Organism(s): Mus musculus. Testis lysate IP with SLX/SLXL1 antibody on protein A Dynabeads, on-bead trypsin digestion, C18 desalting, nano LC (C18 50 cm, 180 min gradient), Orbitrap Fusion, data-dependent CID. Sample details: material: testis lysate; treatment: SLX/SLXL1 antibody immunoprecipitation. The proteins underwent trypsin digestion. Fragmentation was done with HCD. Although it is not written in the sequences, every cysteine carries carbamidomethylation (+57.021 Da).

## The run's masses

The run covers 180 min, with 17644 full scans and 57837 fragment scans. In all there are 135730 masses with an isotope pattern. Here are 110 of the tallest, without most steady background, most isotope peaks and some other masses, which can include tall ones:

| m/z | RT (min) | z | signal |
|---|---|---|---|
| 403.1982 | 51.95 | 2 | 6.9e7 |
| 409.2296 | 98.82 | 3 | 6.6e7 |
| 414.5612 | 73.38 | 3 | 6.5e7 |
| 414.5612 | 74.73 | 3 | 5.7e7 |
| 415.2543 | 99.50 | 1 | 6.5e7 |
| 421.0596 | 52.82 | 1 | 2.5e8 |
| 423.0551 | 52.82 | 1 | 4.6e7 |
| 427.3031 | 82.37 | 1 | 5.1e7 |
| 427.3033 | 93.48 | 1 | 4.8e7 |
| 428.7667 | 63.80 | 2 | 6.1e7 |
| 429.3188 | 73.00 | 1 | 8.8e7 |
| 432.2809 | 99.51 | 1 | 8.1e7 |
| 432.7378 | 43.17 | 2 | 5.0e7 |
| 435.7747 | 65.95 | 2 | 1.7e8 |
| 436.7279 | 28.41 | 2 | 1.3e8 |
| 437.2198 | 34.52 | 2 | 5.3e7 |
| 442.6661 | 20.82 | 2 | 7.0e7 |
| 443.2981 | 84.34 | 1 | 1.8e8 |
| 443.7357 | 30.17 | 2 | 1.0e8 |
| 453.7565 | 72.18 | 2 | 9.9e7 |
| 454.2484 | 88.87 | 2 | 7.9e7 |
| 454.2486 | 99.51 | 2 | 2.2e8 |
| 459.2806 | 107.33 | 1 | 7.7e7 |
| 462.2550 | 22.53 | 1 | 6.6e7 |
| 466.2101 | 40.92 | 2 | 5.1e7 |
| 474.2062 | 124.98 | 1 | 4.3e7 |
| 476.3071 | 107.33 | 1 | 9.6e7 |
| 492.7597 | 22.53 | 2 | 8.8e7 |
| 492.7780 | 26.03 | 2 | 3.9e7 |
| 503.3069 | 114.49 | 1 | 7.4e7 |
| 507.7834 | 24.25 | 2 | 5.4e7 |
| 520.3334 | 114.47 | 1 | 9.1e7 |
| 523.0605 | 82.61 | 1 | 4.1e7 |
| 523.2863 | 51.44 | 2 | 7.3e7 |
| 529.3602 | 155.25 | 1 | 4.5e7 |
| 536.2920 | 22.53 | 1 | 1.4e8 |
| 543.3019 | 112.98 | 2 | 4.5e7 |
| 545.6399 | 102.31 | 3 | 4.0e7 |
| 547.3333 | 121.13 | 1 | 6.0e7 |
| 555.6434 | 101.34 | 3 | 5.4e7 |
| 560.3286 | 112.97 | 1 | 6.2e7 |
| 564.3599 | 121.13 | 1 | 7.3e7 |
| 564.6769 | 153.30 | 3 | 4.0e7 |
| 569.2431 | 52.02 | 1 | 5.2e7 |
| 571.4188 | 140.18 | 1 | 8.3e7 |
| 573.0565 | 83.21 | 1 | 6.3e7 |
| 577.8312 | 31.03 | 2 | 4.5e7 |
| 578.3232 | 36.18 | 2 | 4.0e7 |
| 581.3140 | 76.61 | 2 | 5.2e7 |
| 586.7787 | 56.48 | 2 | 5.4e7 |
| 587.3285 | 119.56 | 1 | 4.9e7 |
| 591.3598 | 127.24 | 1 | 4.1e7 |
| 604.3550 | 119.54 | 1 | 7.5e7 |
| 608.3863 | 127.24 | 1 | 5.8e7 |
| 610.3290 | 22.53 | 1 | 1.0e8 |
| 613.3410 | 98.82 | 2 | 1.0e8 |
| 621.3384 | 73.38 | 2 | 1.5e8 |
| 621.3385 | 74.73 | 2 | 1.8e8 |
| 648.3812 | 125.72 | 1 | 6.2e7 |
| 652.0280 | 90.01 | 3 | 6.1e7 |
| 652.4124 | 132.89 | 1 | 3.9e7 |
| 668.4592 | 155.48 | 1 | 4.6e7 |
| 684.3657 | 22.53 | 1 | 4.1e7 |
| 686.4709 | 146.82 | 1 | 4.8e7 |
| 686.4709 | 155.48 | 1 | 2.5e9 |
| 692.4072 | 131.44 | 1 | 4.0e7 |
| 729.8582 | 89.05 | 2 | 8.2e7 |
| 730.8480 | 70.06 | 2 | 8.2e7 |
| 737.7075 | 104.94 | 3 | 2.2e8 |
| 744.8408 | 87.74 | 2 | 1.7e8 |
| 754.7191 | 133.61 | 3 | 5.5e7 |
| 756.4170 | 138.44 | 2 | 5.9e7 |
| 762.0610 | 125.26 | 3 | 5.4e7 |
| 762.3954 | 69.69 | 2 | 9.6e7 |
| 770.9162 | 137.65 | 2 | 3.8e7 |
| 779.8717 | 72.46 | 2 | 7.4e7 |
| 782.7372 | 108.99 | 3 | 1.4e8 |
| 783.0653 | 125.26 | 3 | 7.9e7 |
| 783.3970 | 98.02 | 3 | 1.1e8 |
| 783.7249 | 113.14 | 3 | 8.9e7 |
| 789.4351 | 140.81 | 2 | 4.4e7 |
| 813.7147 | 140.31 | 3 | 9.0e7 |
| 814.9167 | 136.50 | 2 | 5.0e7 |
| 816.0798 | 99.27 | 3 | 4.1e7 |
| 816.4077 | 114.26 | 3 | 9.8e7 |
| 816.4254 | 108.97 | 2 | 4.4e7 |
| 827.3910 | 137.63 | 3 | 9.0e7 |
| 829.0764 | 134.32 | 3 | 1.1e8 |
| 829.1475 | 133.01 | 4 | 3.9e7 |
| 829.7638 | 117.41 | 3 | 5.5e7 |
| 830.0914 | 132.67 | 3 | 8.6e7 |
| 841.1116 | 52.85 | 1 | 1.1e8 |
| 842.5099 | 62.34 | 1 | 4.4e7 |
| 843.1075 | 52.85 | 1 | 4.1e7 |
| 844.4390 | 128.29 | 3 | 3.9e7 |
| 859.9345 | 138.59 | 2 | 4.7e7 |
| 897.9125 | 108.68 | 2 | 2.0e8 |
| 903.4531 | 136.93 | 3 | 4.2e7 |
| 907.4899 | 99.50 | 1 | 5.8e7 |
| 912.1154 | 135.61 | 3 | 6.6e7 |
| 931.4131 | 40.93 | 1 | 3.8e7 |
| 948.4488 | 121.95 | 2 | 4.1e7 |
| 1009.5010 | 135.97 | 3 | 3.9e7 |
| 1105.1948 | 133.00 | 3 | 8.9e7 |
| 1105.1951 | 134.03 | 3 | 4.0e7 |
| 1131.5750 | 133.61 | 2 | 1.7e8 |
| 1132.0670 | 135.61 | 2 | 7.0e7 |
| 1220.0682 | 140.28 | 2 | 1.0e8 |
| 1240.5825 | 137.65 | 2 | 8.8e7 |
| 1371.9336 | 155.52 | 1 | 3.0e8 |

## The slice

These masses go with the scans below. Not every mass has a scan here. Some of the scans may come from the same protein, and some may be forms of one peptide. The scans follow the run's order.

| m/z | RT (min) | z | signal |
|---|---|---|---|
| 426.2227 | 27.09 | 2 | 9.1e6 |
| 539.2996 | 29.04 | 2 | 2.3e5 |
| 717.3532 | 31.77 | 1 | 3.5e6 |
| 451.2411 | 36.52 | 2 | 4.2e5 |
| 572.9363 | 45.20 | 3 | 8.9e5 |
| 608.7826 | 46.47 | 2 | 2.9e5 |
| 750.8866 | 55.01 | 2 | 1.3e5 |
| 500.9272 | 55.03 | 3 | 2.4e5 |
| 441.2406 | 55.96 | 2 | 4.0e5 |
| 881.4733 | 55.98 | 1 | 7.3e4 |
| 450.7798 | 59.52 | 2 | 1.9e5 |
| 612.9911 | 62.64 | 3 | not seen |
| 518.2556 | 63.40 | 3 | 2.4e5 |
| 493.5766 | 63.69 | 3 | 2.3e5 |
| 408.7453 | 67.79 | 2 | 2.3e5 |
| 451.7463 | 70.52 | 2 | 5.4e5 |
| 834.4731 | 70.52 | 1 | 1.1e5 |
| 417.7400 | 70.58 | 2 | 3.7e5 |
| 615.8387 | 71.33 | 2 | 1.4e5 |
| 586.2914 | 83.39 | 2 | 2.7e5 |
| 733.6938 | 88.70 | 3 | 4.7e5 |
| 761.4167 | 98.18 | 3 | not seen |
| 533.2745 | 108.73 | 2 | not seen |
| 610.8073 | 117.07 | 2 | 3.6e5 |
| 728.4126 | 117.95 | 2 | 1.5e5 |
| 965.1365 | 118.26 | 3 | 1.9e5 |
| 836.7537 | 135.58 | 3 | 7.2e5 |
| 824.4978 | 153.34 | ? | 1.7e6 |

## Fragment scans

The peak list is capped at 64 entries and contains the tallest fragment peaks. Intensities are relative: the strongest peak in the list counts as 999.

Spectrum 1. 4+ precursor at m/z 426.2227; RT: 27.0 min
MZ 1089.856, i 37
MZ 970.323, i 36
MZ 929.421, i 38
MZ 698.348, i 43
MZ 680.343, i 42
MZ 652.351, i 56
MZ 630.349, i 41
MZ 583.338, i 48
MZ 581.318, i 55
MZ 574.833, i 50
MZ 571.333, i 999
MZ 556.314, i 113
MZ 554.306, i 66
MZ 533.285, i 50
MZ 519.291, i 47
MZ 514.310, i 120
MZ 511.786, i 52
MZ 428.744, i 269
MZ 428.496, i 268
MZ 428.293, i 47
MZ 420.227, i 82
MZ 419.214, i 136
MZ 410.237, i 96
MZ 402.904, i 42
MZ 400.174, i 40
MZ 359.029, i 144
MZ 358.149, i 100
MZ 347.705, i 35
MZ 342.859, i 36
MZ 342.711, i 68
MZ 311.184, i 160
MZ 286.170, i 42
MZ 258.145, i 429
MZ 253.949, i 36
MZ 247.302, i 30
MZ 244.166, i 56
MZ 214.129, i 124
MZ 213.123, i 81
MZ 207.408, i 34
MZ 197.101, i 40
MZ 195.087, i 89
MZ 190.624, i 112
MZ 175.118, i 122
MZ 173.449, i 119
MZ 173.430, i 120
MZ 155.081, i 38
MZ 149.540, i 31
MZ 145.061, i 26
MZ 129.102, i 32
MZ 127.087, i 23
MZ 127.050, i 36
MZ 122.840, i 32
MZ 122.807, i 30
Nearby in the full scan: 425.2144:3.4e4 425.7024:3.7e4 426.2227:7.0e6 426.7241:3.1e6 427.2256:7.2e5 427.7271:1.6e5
Ion assignments: no ion series assigned
Candidate peptides: unknown

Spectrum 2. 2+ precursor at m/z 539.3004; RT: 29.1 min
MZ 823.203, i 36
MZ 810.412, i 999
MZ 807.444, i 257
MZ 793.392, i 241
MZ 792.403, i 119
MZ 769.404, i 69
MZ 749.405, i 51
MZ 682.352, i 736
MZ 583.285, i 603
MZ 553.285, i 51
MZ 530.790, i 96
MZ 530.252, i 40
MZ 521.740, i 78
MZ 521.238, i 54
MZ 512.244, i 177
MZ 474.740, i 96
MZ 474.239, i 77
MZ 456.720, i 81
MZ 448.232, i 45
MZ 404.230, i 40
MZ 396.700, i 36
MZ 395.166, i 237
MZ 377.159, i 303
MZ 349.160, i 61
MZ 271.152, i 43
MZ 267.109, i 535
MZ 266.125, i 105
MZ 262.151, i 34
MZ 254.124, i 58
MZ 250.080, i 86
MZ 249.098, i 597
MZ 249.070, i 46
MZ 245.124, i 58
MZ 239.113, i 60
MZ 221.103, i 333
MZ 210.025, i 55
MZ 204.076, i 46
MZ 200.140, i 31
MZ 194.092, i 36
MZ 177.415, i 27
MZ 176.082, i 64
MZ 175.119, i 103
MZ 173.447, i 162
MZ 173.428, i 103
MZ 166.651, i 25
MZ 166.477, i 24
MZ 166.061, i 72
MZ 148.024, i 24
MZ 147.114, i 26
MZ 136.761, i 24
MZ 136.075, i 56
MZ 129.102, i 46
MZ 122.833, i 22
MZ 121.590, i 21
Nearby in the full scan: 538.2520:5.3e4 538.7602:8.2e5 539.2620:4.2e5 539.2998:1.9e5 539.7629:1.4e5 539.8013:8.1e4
Ion assignments: y1 at 175.119, y8 at 807.444, y8 2+ at 404.230, b2 at 271.152, b5 at 553.285, b7 at 749.405, b2-NH3 at 254.124, parent-NH3 2+ at 530.790
Candidate peptides: {"NRPGQPVGPR": "90%"}
Protein: Polyglutamylase complex subunit TTLL1 (Ttll1, Q91V51)
Apparently also in the isolation window: EHQVASYSR, charge 2, m/z 538.76; its peaks: y2 at 262.151, b2 at 267.109, b3 at 395.166, y4 at 512.244, y5 at 583.285, y6 at 682.352, y7 at 810.412

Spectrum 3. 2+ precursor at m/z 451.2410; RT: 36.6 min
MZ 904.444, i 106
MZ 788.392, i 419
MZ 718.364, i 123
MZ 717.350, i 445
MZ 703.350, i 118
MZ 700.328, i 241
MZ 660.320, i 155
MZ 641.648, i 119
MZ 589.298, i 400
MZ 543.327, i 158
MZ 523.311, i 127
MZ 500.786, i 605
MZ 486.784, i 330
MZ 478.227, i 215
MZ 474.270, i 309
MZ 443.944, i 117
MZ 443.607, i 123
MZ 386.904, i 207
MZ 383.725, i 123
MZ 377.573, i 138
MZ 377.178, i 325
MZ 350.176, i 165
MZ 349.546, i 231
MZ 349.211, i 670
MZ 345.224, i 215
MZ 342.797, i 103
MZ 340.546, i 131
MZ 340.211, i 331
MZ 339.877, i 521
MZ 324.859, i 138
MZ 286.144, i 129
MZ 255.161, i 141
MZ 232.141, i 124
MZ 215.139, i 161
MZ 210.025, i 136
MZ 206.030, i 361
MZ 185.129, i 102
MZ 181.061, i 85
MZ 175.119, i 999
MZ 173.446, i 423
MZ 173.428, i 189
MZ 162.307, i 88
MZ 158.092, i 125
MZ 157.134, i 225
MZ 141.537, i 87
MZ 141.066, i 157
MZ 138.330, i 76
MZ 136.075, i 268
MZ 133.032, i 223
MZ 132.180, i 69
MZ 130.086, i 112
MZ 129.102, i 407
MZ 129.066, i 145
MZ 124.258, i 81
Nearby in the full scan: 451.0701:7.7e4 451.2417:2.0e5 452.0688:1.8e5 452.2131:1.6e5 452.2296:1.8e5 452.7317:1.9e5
Ion assignments: y1 at 175.119, y3 at 345.224, y4 at 474.270, y5 at 589.298, y6 at 717.350, y7 at 788.392, b2 at 185.129, y1-NH3 at 158.092, y5-H2O 2+ at 286.144, y6-NH3 at 700.328, y6-H2O 2+ at 350.176, a2 at 157.134
Candidate peptides: {"LAQDEAVR": "99%"}
Protein: Testis-specific serine kinase substrate (Tsks, O54887)

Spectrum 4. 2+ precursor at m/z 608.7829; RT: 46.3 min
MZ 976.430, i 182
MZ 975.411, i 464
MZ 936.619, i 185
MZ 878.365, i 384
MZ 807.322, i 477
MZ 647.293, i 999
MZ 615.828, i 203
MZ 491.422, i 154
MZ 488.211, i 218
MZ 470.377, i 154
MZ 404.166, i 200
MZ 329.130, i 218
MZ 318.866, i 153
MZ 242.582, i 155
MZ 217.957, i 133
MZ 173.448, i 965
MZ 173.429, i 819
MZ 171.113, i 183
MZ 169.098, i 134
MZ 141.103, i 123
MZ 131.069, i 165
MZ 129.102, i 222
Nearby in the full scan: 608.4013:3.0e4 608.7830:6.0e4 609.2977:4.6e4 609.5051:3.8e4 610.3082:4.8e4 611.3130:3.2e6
Ion assignments: y5 at 647.293, y6 at 807.322, y6 2+ at 404.166, y7 at 878.365, y8 at 975.411, y8 2+ at 488.211, b2 at 171.113, int AP-CO at 141.103, int AP at 169.098, int PAC at 329.130
Candidate peptides: {"GLAPACPSCQR": "99%"}
Protein: Testis-specific serine kinase substrate (Tsks, O54887)

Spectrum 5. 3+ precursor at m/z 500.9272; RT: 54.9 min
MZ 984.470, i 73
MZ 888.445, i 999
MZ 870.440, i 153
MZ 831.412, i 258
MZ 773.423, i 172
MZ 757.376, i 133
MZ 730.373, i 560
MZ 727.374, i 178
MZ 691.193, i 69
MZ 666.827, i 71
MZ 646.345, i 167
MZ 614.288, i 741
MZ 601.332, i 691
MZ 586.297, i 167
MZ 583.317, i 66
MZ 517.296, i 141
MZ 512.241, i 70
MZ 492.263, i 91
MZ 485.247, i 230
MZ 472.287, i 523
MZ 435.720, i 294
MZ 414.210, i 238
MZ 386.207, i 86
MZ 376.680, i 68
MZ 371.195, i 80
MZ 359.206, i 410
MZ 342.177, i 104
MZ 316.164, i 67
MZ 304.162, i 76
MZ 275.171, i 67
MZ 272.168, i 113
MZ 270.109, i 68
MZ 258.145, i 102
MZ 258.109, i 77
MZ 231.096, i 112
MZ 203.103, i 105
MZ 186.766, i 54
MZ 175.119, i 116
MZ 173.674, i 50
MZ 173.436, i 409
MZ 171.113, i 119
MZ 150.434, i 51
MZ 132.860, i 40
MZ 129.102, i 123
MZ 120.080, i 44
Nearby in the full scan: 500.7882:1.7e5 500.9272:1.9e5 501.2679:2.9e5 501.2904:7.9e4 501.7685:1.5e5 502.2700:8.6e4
Ion assignments: y2 at 275.171, y4 at 517.296, y5 at 646.345, b3 at 414.210, b4 at 485.247, b5 at 614.288, b6 at 727.374, b8 at 984.470, y1-H2O at 129.102, y2-NH3 at 258.145, y6-NH3 at 757.376, a5 at 586.297, int ELQ at 371.195
Candidate peptides: {"RQEAELQELEQK": "99%"}
Protein: Testis-specific serine kinase substrate (Tsks, O54887)
Apparently also in the isolation window: LGTEEISPR, charge 2, m/z 501.27; its peaks: b2 at 171.113, y1 at 175.119, y3 at 359.206, y4 at 472.287, y5 at 601.332, y6 at 730.373, y8 at 888.445

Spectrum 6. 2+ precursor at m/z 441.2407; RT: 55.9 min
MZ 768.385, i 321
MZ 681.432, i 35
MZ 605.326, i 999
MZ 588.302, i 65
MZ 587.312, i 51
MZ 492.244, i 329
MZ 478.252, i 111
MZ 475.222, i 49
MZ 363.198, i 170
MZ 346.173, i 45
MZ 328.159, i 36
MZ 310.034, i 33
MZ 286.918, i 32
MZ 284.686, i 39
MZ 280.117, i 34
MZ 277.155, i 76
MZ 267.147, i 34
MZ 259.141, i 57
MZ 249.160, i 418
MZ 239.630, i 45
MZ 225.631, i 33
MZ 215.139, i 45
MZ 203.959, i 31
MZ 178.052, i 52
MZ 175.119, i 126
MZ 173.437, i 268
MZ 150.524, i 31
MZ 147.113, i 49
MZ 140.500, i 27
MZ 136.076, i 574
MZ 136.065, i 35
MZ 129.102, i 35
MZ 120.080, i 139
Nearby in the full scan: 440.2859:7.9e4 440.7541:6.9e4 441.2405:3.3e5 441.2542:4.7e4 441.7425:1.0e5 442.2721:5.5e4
Ion assignments: y1 at 175.119, y3 at 363.198, y4 at 492.244, y5 at 605.326, y6 at 768.385, b2 at 277.155, y3-NH3 at 346.173, y5-H2O at 587.312, b2-H2O at 259.141, b5-H2O at 588.302, a2 at 249.160, imm Y at 136.076
Candidate peptides: {"LYLESTR": "99%"}
Protein: Polyglutamylase complex subunit TTLL1 (Ttll1, Q91V51)

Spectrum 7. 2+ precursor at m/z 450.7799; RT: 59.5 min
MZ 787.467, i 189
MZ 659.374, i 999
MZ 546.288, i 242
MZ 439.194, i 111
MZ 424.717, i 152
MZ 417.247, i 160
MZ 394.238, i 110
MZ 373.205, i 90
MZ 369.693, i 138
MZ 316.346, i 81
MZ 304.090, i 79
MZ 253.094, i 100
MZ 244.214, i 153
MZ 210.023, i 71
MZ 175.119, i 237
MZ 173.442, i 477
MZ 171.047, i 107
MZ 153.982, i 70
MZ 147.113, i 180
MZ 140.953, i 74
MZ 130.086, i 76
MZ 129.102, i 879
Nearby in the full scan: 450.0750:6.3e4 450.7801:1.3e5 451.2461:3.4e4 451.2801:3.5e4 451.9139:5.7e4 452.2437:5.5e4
Ion assignments: y1 at 175.119, y3 at 417.247, y4 at 546.288, y5 at 659.374, y6 at 787.467, y6 2+ at 394.238
Candidate peptides: {"LKLELER": "85%"}

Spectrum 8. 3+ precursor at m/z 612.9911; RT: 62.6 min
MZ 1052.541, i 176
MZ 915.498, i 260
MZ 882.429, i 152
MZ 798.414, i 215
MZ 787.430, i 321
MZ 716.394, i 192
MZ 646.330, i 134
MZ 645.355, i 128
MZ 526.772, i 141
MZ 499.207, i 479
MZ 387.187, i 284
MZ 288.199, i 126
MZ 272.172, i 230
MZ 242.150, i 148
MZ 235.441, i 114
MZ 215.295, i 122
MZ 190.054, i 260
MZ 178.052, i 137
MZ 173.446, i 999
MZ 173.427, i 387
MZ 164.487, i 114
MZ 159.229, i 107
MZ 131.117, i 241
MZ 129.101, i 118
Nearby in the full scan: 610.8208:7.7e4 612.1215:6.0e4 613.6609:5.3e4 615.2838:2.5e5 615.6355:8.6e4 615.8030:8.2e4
Ion assignments: y2 at 288.199, y5 at 645.355, y6 at 716.394, y7 at 787.430, y8 at 915.498, y9 at 1052.541, y9 2+ at 526.772, y14 2+ at 798.414, b2 at 242.150, b12 2+ at 646.330
Candidate peptides: {"LQSLSQQHQAAVEELR": "99%"}
Protein: Golgin subfamily A member 4 (Golga4, Q91VW5)

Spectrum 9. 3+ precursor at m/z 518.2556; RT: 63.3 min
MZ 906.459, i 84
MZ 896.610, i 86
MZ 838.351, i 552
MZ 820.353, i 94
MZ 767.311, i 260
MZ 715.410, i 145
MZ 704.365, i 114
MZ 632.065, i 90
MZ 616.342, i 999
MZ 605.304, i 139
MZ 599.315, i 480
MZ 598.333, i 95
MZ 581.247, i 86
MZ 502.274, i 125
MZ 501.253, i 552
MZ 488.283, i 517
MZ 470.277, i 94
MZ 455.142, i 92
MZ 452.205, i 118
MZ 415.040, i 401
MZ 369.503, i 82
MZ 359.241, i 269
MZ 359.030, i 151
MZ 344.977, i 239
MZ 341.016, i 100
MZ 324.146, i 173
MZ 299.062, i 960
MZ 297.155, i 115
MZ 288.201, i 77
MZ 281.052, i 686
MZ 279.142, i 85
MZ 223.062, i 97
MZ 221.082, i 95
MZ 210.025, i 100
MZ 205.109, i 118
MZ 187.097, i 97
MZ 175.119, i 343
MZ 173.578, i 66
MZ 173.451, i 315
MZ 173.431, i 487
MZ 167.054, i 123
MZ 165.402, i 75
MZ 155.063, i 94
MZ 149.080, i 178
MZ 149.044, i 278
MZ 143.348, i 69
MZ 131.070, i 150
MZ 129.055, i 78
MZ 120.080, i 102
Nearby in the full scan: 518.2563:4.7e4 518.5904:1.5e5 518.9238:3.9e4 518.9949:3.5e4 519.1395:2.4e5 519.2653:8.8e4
Ion assignments: y1 at 175.119, y2 at 288.201, y3 at 359.241, y4 at 488.283, y5 at 616.342, y6 at 715.410, b2 at 324.146, b3 at 452.205, b4 at 581.247, b6 at 767.311, b7 at 838.351, y4-H2O at 470.277, y5-H2O at 598.333, y5-NH3 at 599.315
Candidate peptides: {"WHQEEGAVQEALR": "99%"}
Protein: Testis-specific serine kinase substrate (Tsks, O54887)

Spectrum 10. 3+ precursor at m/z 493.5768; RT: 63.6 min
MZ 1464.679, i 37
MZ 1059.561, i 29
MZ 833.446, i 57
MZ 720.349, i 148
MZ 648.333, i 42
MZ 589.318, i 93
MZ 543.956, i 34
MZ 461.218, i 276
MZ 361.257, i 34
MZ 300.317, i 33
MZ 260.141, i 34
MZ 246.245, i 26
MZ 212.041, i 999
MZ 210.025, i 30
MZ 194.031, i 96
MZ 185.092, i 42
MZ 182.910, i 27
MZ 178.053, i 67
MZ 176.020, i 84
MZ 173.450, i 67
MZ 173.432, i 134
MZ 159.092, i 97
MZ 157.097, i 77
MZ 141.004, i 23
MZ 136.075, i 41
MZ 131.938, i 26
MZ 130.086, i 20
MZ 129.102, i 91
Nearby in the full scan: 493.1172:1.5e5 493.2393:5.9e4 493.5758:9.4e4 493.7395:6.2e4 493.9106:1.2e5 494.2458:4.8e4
Ion assignments: y4 at 461.218, y5 at 589.318, y6 at 720.349, y7 at 833.446, b2 at 185.092, y1-H2O at 129.102, y1-NH3 at 130.086, a2 at 157.097, imm W at 159.092
Candidate peptides: {"SPSSTWIMKPCGK": "90%"}
Protein: Polyglutamylase complex subunit TTLL1 (Ttll1, Q91V51)

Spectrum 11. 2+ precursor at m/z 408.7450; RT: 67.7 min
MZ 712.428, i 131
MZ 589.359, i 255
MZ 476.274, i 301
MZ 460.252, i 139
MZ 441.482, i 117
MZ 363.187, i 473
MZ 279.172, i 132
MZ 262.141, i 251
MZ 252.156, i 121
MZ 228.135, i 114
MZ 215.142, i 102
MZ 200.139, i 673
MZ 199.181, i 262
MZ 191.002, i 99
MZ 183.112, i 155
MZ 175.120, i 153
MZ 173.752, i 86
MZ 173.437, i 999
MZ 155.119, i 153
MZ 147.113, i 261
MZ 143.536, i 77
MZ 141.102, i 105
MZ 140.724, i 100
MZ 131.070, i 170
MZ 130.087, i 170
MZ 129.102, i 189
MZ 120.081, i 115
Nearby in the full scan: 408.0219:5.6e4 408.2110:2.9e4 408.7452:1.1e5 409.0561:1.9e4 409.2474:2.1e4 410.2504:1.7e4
Ion assignments: y1 at 147.113, y2 at 262.141, y3 at 363.187, y4 at 476.274, y5 at 589.359, b2 at 228.135, y1-H2O at 129.102, y1-NH3 at 130.087, a2 at 200.139, int LT at 215.142
Candidate peptides: {"NLLLTDK": "99%"}
Protein: Testis-specific serine kinase substrate (Tsks, O54887)

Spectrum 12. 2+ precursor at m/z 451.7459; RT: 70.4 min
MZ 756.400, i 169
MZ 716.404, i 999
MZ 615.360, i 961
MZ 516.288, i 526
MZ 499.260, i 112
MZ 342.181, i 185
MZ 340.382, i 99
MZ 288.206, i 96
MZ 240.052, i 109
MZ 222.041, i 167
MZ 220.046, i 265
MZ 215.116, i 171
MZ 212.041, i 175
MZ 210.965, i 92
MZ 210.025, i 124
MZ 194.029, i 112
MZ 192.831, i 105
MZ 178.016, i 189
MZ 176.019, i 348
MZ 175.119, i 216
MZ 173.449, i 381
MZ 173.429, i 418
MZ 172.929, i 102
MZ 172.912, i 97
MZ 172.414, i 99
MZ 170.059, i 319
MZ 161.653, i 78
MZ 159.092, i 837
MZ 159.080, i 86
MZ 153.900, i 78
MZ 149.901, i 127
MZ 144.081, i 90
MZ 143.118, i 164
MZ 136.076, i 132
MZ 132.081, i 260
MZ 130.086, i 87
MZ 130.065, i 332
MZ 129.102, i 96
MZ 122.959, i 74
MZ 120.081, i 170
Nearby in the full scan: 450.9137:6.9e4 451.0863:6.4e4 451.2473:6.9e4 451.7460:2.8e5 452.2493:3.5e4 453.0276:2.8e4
Ion assignments: y1 at 175.119, y2 at 288.206, y4 at 516.288, y5 at 615.360, y6 at 716.404, y4-NH3 at 499.260, imm W at 159.092
Candidate peptides: {"WTVNNLR": "99%"}
Protein: Polyglutamylase complex subunit TTLL1 (Ttll1, Q91V51)

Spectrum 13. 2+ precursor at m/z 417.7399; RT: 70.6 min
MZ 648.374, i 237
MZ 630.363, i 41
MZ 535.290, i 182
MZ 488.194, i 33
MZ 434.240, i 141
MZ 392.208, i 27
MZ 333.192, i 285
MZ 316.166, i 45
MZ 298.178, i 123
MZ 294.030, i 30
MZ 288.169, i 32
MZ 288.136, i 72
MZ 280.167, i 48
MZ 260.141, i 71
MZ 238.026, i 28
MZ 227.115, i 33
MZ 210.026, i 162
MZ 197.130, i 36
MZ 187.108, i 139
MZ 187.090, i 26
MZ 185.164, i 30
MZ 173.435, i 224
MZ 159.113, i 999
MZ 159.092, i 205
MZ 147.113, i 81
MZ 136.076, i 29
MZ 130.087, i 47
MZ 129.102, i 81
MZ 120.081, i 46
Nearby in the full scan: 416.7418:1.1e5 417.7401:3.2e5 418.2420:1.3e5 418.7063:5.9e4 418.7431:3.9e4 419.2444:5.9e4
Ion assignments: y1 at 147.113, y2 at 333.192, y3 at 434.240, y4 at 535.290, y5 at 648.374, b2 at 187.108, y1-H2O at 129.102, y1-NH3 at 130.087, y2-NH3 at 316.166, y5-H2O at 630.363, a2 at 159.113, int TW-CO at 260.141, int TW at 288.136, imm W at 159.092
Candidate peptides: {"SVLTTWK": "99%"}
Protein: Polyglutamylase complex subunit TTLL1 (Ttll1, Q91V51)

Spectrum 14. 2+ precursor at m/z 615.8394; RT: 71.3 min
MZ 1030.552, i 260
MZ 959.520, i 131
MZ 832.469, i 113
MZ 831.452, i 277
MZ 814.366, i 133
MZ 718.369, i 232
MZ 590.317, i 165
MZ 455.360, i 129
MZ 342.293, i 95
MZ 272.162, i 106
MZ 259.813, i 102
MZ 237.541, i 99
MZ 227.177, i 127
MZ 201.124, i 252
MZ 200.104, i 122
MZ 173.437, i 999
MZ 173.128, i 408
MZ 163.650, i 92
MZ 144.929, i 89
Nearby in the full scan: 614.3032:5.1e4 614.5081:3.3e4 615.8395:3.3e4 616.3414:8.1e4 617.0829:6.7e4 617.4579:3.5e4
Ion assignments: y5 at 590.317, y6 at 718.369, y7 at 831.452, y8 at 959.520, y9 at 1030.552, b2 at 201.124, b3 at 272.162, a2 at 173.128, int AQ at 200.104
Candidate peptides: {"SLAQLQDSQLK": "99%"}
Protein: Golgin subfamily A member 4 (Golga4, Q91VW5)

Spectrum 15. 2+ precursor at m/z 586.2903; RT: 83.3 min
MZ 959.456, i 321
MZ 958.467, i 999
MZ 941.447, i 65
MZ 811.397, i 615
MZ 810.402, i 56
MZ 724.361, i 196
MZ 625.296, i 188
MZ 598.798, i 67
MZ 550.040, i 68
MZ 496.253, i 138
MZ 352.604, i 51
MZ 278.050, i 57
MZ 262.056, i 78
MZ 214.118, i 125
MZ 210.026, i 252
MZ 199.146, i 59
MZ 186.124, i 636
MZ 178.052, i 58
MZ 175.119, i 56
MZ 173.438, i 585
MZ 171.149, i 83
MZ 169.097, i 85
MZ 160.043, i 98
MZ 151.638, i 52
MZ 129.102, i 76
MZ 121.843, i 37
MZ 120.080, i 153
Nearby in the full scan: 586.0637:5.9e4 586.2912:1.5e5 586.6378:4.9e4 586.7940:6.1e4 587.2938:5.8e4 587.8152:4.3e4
Ion assignments: y1 at 175.119, y4 at 496.253, y5 at 625.296, y6 at 724.361, y7 at 811.397, y8 at 958.467, b2 at 214.118, y8-NH3 at 941.447, a2 at 186.124, imm F at 120.080
Candidate peptides: {"NVFSVETGYR": "99%"}
Protein: Polyglutamylase complex subunit TTLL1 (Ttll1, Q91V51)

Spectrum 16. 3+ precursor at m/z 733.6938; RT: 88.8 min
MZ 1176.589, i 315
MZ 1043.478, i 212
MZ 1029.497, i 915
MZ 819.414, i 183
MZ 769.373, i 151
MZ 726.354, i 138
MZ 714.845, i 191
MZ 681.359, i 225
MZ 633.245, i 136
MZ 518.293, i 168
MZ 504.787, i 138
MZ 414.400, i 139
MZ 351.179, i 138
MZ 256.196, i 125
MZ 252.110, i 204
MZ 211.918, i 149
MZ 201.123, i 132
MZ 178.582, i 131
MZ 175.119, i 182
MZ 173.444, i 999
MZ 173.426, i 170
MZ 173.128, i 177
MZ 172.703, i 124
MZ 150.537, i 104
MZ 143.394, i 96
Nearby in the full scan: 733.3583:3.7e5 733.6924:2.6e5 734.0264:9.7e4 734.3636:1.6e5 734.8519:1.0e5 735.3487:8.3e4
Ion assignments: y1 at 175.119, y4 at 518.293, y5 at 681.359, y8 at 1029.497, y9 at 1176.589, b2 at 201.123, a2 at 173.128, int VNH at 351.179
Candidate peptides: {"LSDDQIVNHFPNHYELTR isolated at M+1": "90%"}
Protein: Polyglutamylase complex subunit TTLL1 (Ttll1, Q91V51)

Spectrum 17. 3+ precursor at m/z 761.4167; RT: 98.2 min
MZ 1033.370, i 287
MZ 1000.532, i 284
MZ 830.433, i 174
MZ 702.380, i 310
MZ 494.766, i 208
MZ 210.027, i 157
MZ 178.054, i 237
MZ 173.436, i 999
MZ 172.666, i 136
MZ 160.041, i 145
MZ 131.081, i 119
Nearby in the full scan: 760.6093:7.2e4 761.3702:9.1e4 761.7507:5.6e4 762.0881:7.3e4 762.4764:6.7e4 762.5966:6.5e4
Ion assignments: y6 at 702.380, y7 at 830.433, y9 at 1000.532
Candidate peptides: {"LKEAVSGQDVALAGLQGQLEQK": "60%"}
Protein: Golgin subfamily A member 4 (Golga4, Q91VW5), if the peptide is right

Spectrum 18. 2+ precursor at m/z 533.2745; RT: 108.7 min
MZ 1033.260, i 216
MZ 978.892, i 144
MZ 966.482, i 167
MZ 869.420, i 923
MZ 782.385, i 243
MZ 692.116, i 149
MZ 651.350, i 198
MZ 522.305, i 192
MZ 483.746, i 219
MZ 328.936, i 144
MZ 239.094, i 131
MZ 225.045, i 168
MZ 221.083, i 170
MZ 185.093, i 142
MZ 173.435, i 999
Ion assignments: y4 at 522.305, y5 at 651.350, y6 at 782.385, y7 at 869.420, y8 at 966.482, y8 2+ at 483.746, int PS at 185.093
Candidate peptides: {"VPSMESLFR": "99%"}
Protein: Golgin subfamily A member 4 (Golga4, Q91VW5)

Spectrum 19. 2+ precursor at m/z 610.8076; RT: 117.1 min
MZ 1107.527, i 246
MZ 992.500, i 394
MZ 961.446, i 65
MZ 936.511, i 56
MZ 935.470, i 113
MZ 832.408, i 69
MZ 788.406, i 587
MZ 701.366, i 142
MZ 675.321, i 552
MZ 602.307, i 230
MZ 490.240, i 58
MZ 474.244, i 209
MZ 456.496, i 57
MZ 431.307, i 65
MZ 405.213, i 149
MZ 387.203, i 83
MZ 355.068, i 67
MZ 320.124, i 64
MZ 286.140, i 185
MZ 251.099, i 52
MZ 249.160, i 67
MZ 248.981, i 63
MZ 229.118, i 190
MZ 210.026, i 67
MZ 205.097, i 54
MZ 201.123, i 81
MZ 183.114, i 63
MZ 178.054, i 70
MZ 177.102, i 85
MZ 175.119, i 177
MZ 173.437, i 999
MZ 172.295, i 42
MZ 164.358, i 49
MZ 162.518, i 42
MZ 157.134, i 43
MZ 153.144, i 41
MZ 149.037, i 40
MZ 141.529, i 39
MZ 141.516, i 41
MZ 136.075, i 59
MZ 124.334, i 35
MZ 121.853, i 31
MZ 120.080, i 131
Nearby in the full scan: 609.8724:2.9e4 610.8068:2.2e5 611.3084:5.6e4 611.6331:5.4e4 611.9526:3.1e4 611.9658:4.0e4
Ion assignments: y1 at 175.119, y3 at 490.240, y5 at 675.321, y6 at 788.406, y7 at 935.470, y8 at 992.500, y9 at 1107.527, b2 at 229.118, b3 at 286.140, a2 at 201.123, int GF-CO at 177.102, int GF at 205.097, int DGF at 320.124, imm F at 120.080
Candidate peptides: {"LDGFLGQWER": "99%"}
Protein: Testis-specific serine kinase substrate (Tsks, O54887)
Apparently also in the isolation window: TSQEELLAEMVQGQNR, charge 3, m/z 611.63; its peaks: y4 at 474.244, y6 at 701.366, y7 at 832.408, y8 at 961.446

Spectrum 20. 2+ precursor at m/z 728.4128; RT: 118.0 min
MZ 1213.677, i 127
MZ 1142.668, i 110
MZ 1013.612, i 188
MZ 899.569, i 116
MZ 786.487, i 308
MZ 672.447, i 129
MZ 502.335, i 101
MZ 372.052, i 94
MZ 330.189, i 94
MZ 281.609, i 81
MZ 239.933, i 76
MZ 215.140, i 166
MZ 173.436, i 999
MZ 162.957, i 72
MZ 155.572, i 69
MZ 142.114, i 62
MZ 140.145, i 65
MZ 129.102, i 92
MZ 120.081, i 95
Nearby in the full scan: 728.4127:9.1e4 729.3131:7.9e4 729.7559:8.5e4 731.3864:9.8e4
Ion assignments: y4 at 502.335, y6 at 672.447, y7 at 786.487, y8 at 899.569, y9 at 1013.612, y10 at 1142.668, y11 at 1213.677, a2 at 215.140
Candidate peptides: {"ELAENINAVTLLR": "99%"}
Protein: Golgin subfamily A member 4 (Golga4, Q91VW5)

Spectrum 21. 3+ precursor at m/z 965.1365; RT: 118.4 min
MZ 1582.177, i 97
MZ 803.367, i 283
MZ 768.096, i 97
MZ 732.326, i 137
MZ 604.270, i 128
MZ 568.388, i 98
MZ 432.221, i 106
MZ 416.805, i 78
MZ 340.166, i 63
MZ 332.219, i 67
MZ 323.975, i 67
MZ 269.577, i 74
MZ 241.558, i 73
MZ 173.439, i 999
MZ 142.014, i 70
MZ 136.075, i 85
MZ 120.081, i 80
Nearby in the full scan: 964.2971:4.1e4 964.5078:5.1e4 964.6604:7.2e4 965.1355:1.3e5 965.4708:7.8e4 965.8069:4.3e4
Ion assignments: y4 at 432.221, y6 at 604.270, y7 at 732.326, y8 at 803.367, imm Y at 136.075
Candidate peptides: {"SPPKEVLGNYEILYDEELAQGDGAER isolated at M+1": "60%"}
Protein: Polyglutamylase complex subunit TTLL1 (Ttll1, Q91V51), if the peptide is right

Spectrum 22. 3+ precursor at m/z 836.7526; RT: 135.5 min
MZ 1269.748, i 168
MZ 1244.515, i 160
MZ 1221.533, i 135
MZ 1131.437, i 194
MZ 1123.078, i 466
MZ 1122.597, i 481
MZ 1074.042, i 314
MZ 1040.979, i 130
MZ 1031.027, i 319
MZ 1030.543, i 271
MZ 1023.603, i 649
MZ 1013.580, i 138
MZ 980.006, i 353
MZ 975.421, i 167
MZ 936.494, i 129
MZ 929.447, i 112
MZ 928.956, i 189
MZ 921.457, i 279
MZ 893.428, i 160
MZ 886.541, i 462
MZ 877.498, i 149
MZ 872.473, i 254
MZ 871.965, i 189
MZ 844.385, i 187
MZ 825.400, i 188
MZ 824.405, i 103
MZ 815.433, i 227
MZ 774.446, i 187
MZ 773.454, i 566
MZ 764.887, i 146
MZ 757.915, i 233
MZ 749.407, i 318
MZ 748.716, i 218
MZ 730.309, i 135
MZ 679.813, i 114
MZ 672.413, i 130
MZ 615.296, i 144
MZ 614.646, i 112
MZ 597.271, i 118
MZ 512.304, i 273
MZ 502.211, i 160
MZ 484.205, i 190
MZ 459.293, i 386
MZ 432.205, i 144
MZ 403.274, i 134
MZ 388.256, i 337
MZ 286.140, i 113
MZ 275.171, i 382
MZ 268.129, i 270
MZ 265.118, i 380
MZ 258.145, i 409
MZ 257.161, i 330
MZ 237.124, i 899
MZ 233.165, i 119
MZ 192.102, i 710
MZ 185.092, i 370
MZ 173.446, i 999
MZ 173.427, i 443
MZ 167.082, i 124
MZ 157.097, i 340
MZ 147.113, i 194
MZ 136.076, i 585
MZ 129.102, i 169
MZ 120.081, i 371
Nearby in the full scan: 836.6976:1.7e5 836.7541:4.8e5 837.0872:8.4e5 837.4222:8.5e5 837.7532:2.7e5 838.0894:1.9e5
Ion assignments: y1 at 147.113, y2 at 275.171, y3 at 388.256, y4 at 459.293, y6 at 672.413, y7 at 773.454, y8 at 886.541, y9 at 1023.603, y9 2+ at 512.304, y11 at 1269.748, y13 2+ at 757.915, y14 2+ at 815.433, y15 2+ at 871.965, y16 2+ at 936.494, y17 2+ at 980.006, y18 2+ at 1030.543, y19 2+ at 1074.042, y20 3+ at 748.716, b2 at 265.118, y1-H2O at 129.102, y2-H2O at 257.161, y2-NH3 at 258.145, y13-NH3 2+ at 749.407, b11-H2O at 1221.533, a2 at 237.124, int PS-CO at 157.097, int PS-H2O at 167.082, int PS at 185.092, int TPS-H2O at 268.129, int TPS at 286.140, imm F at 120.081, imm Y at 136.076, y15 2+ isotope at 872.473
Candidate peptides: {"YTPSTSELDNMFVHLTNVAIQK": "99%"}
Protein: Polyglutamylase complex subunit TTLL1 (Ttll1, Q91V51)

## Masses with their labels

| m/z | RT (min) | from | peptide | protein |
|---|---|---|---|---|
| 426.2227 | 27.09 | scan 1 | not assigned | - |
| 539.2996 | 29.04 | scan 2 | NRPGQPVGPR | Ttll1 |
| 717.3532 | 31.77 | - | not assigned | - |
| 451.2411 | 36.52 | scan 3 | LAQDEAVR | Tsks |
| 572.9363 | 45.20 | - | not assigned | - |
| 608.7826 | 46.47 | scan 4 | GLAPACPSCQR | Tsks |
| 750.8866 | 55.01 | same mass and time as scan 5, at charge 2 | RQEAELQELEQK | Tsks |
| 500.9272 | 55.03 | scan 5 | RQEAELQELEQK | Tsks |
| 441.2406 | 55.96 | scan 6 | LYLESTR | Ttll1 |
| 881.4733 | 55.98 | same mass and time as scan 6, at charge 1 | LYLESTR | Ttll1 |
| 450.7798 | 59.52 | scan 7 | LKLELER | - |
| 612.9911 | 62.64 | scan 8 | LQSLSQQHQAAVEELR | Golga4 |
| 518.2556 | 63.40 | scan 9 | WHQEEGAVQEALR | Tsks |
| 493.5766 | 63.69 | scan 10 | SPSSTWIMKPCGK | Ttll1 |
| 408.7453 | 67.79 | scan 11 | NLLLTDK | Tsks |
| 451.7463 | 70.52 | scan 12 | WTVNNLR | Ttll1 |
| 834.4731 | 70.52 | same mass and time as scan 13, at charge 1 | SVLTTWK | Ttll1 |
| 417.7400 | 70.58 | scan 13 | SVLTTWK | Ttll1 |
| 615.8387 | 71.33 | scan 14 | SLAQLQDSQLK | Golga4 |
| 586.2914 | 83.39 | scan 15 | NVFSVETGYR | Ttll1 |
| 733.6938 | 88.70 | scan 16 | LSDDQIVNHFPNHYELTR isolated at M+1 | Ttll1 |
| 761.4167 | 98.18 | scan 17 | LKEAVSGQDVALAGLQGQLEQK (uncertain) | Golga4, if the peptide is right |
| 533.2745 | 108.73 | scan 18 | VPSMESLFR | Golga4 |
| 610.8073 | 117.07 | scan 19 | LDGFLGQWER | Tsks |
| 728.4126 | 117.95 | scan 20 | ELAENINAVTLLR | Golga4 |
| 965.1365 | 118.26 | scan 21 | SPPKEVLGNYEILYDEELAQGDGAER isolated at M+1 (uncertain) | Ttll1, if the peptide is right |
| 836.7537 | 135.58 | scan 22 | YTPSTSELDNMFVHLTNVAIQK | Ttll1 |
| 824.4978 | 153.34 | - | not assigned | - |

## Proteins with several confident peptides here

- Scans 2, 6, 10, 12, 13, 15, 16 and 22: 8 peptides of Polyglutamylase complex subunit TTLL1 (Ttll1, Q91V51). These scans cover residues 46-73, 130-142, 226-247, 260-273, 398-407 and 417-423 of its 423 residues. Scan 21 may belong here too.
- Scans 3, 4, 5, 9, 11 and 19: 6 peptides of Testis-specific serine kinase substrate (Tsks, O54887). These scans cover residues 245-256, 334-346, 355-364, 476-486, 514-521 and 524-530 of its 585 residues.
- Scans 8, 14, 18 and 20: 4 peptides of Golgin subfamily A member 4 (Golga4, Q91VW5). These scans cover residues 91-99, 651-666, 899-909 and 1362-1374 of its 2238 residues. Scan 17 may belong here too.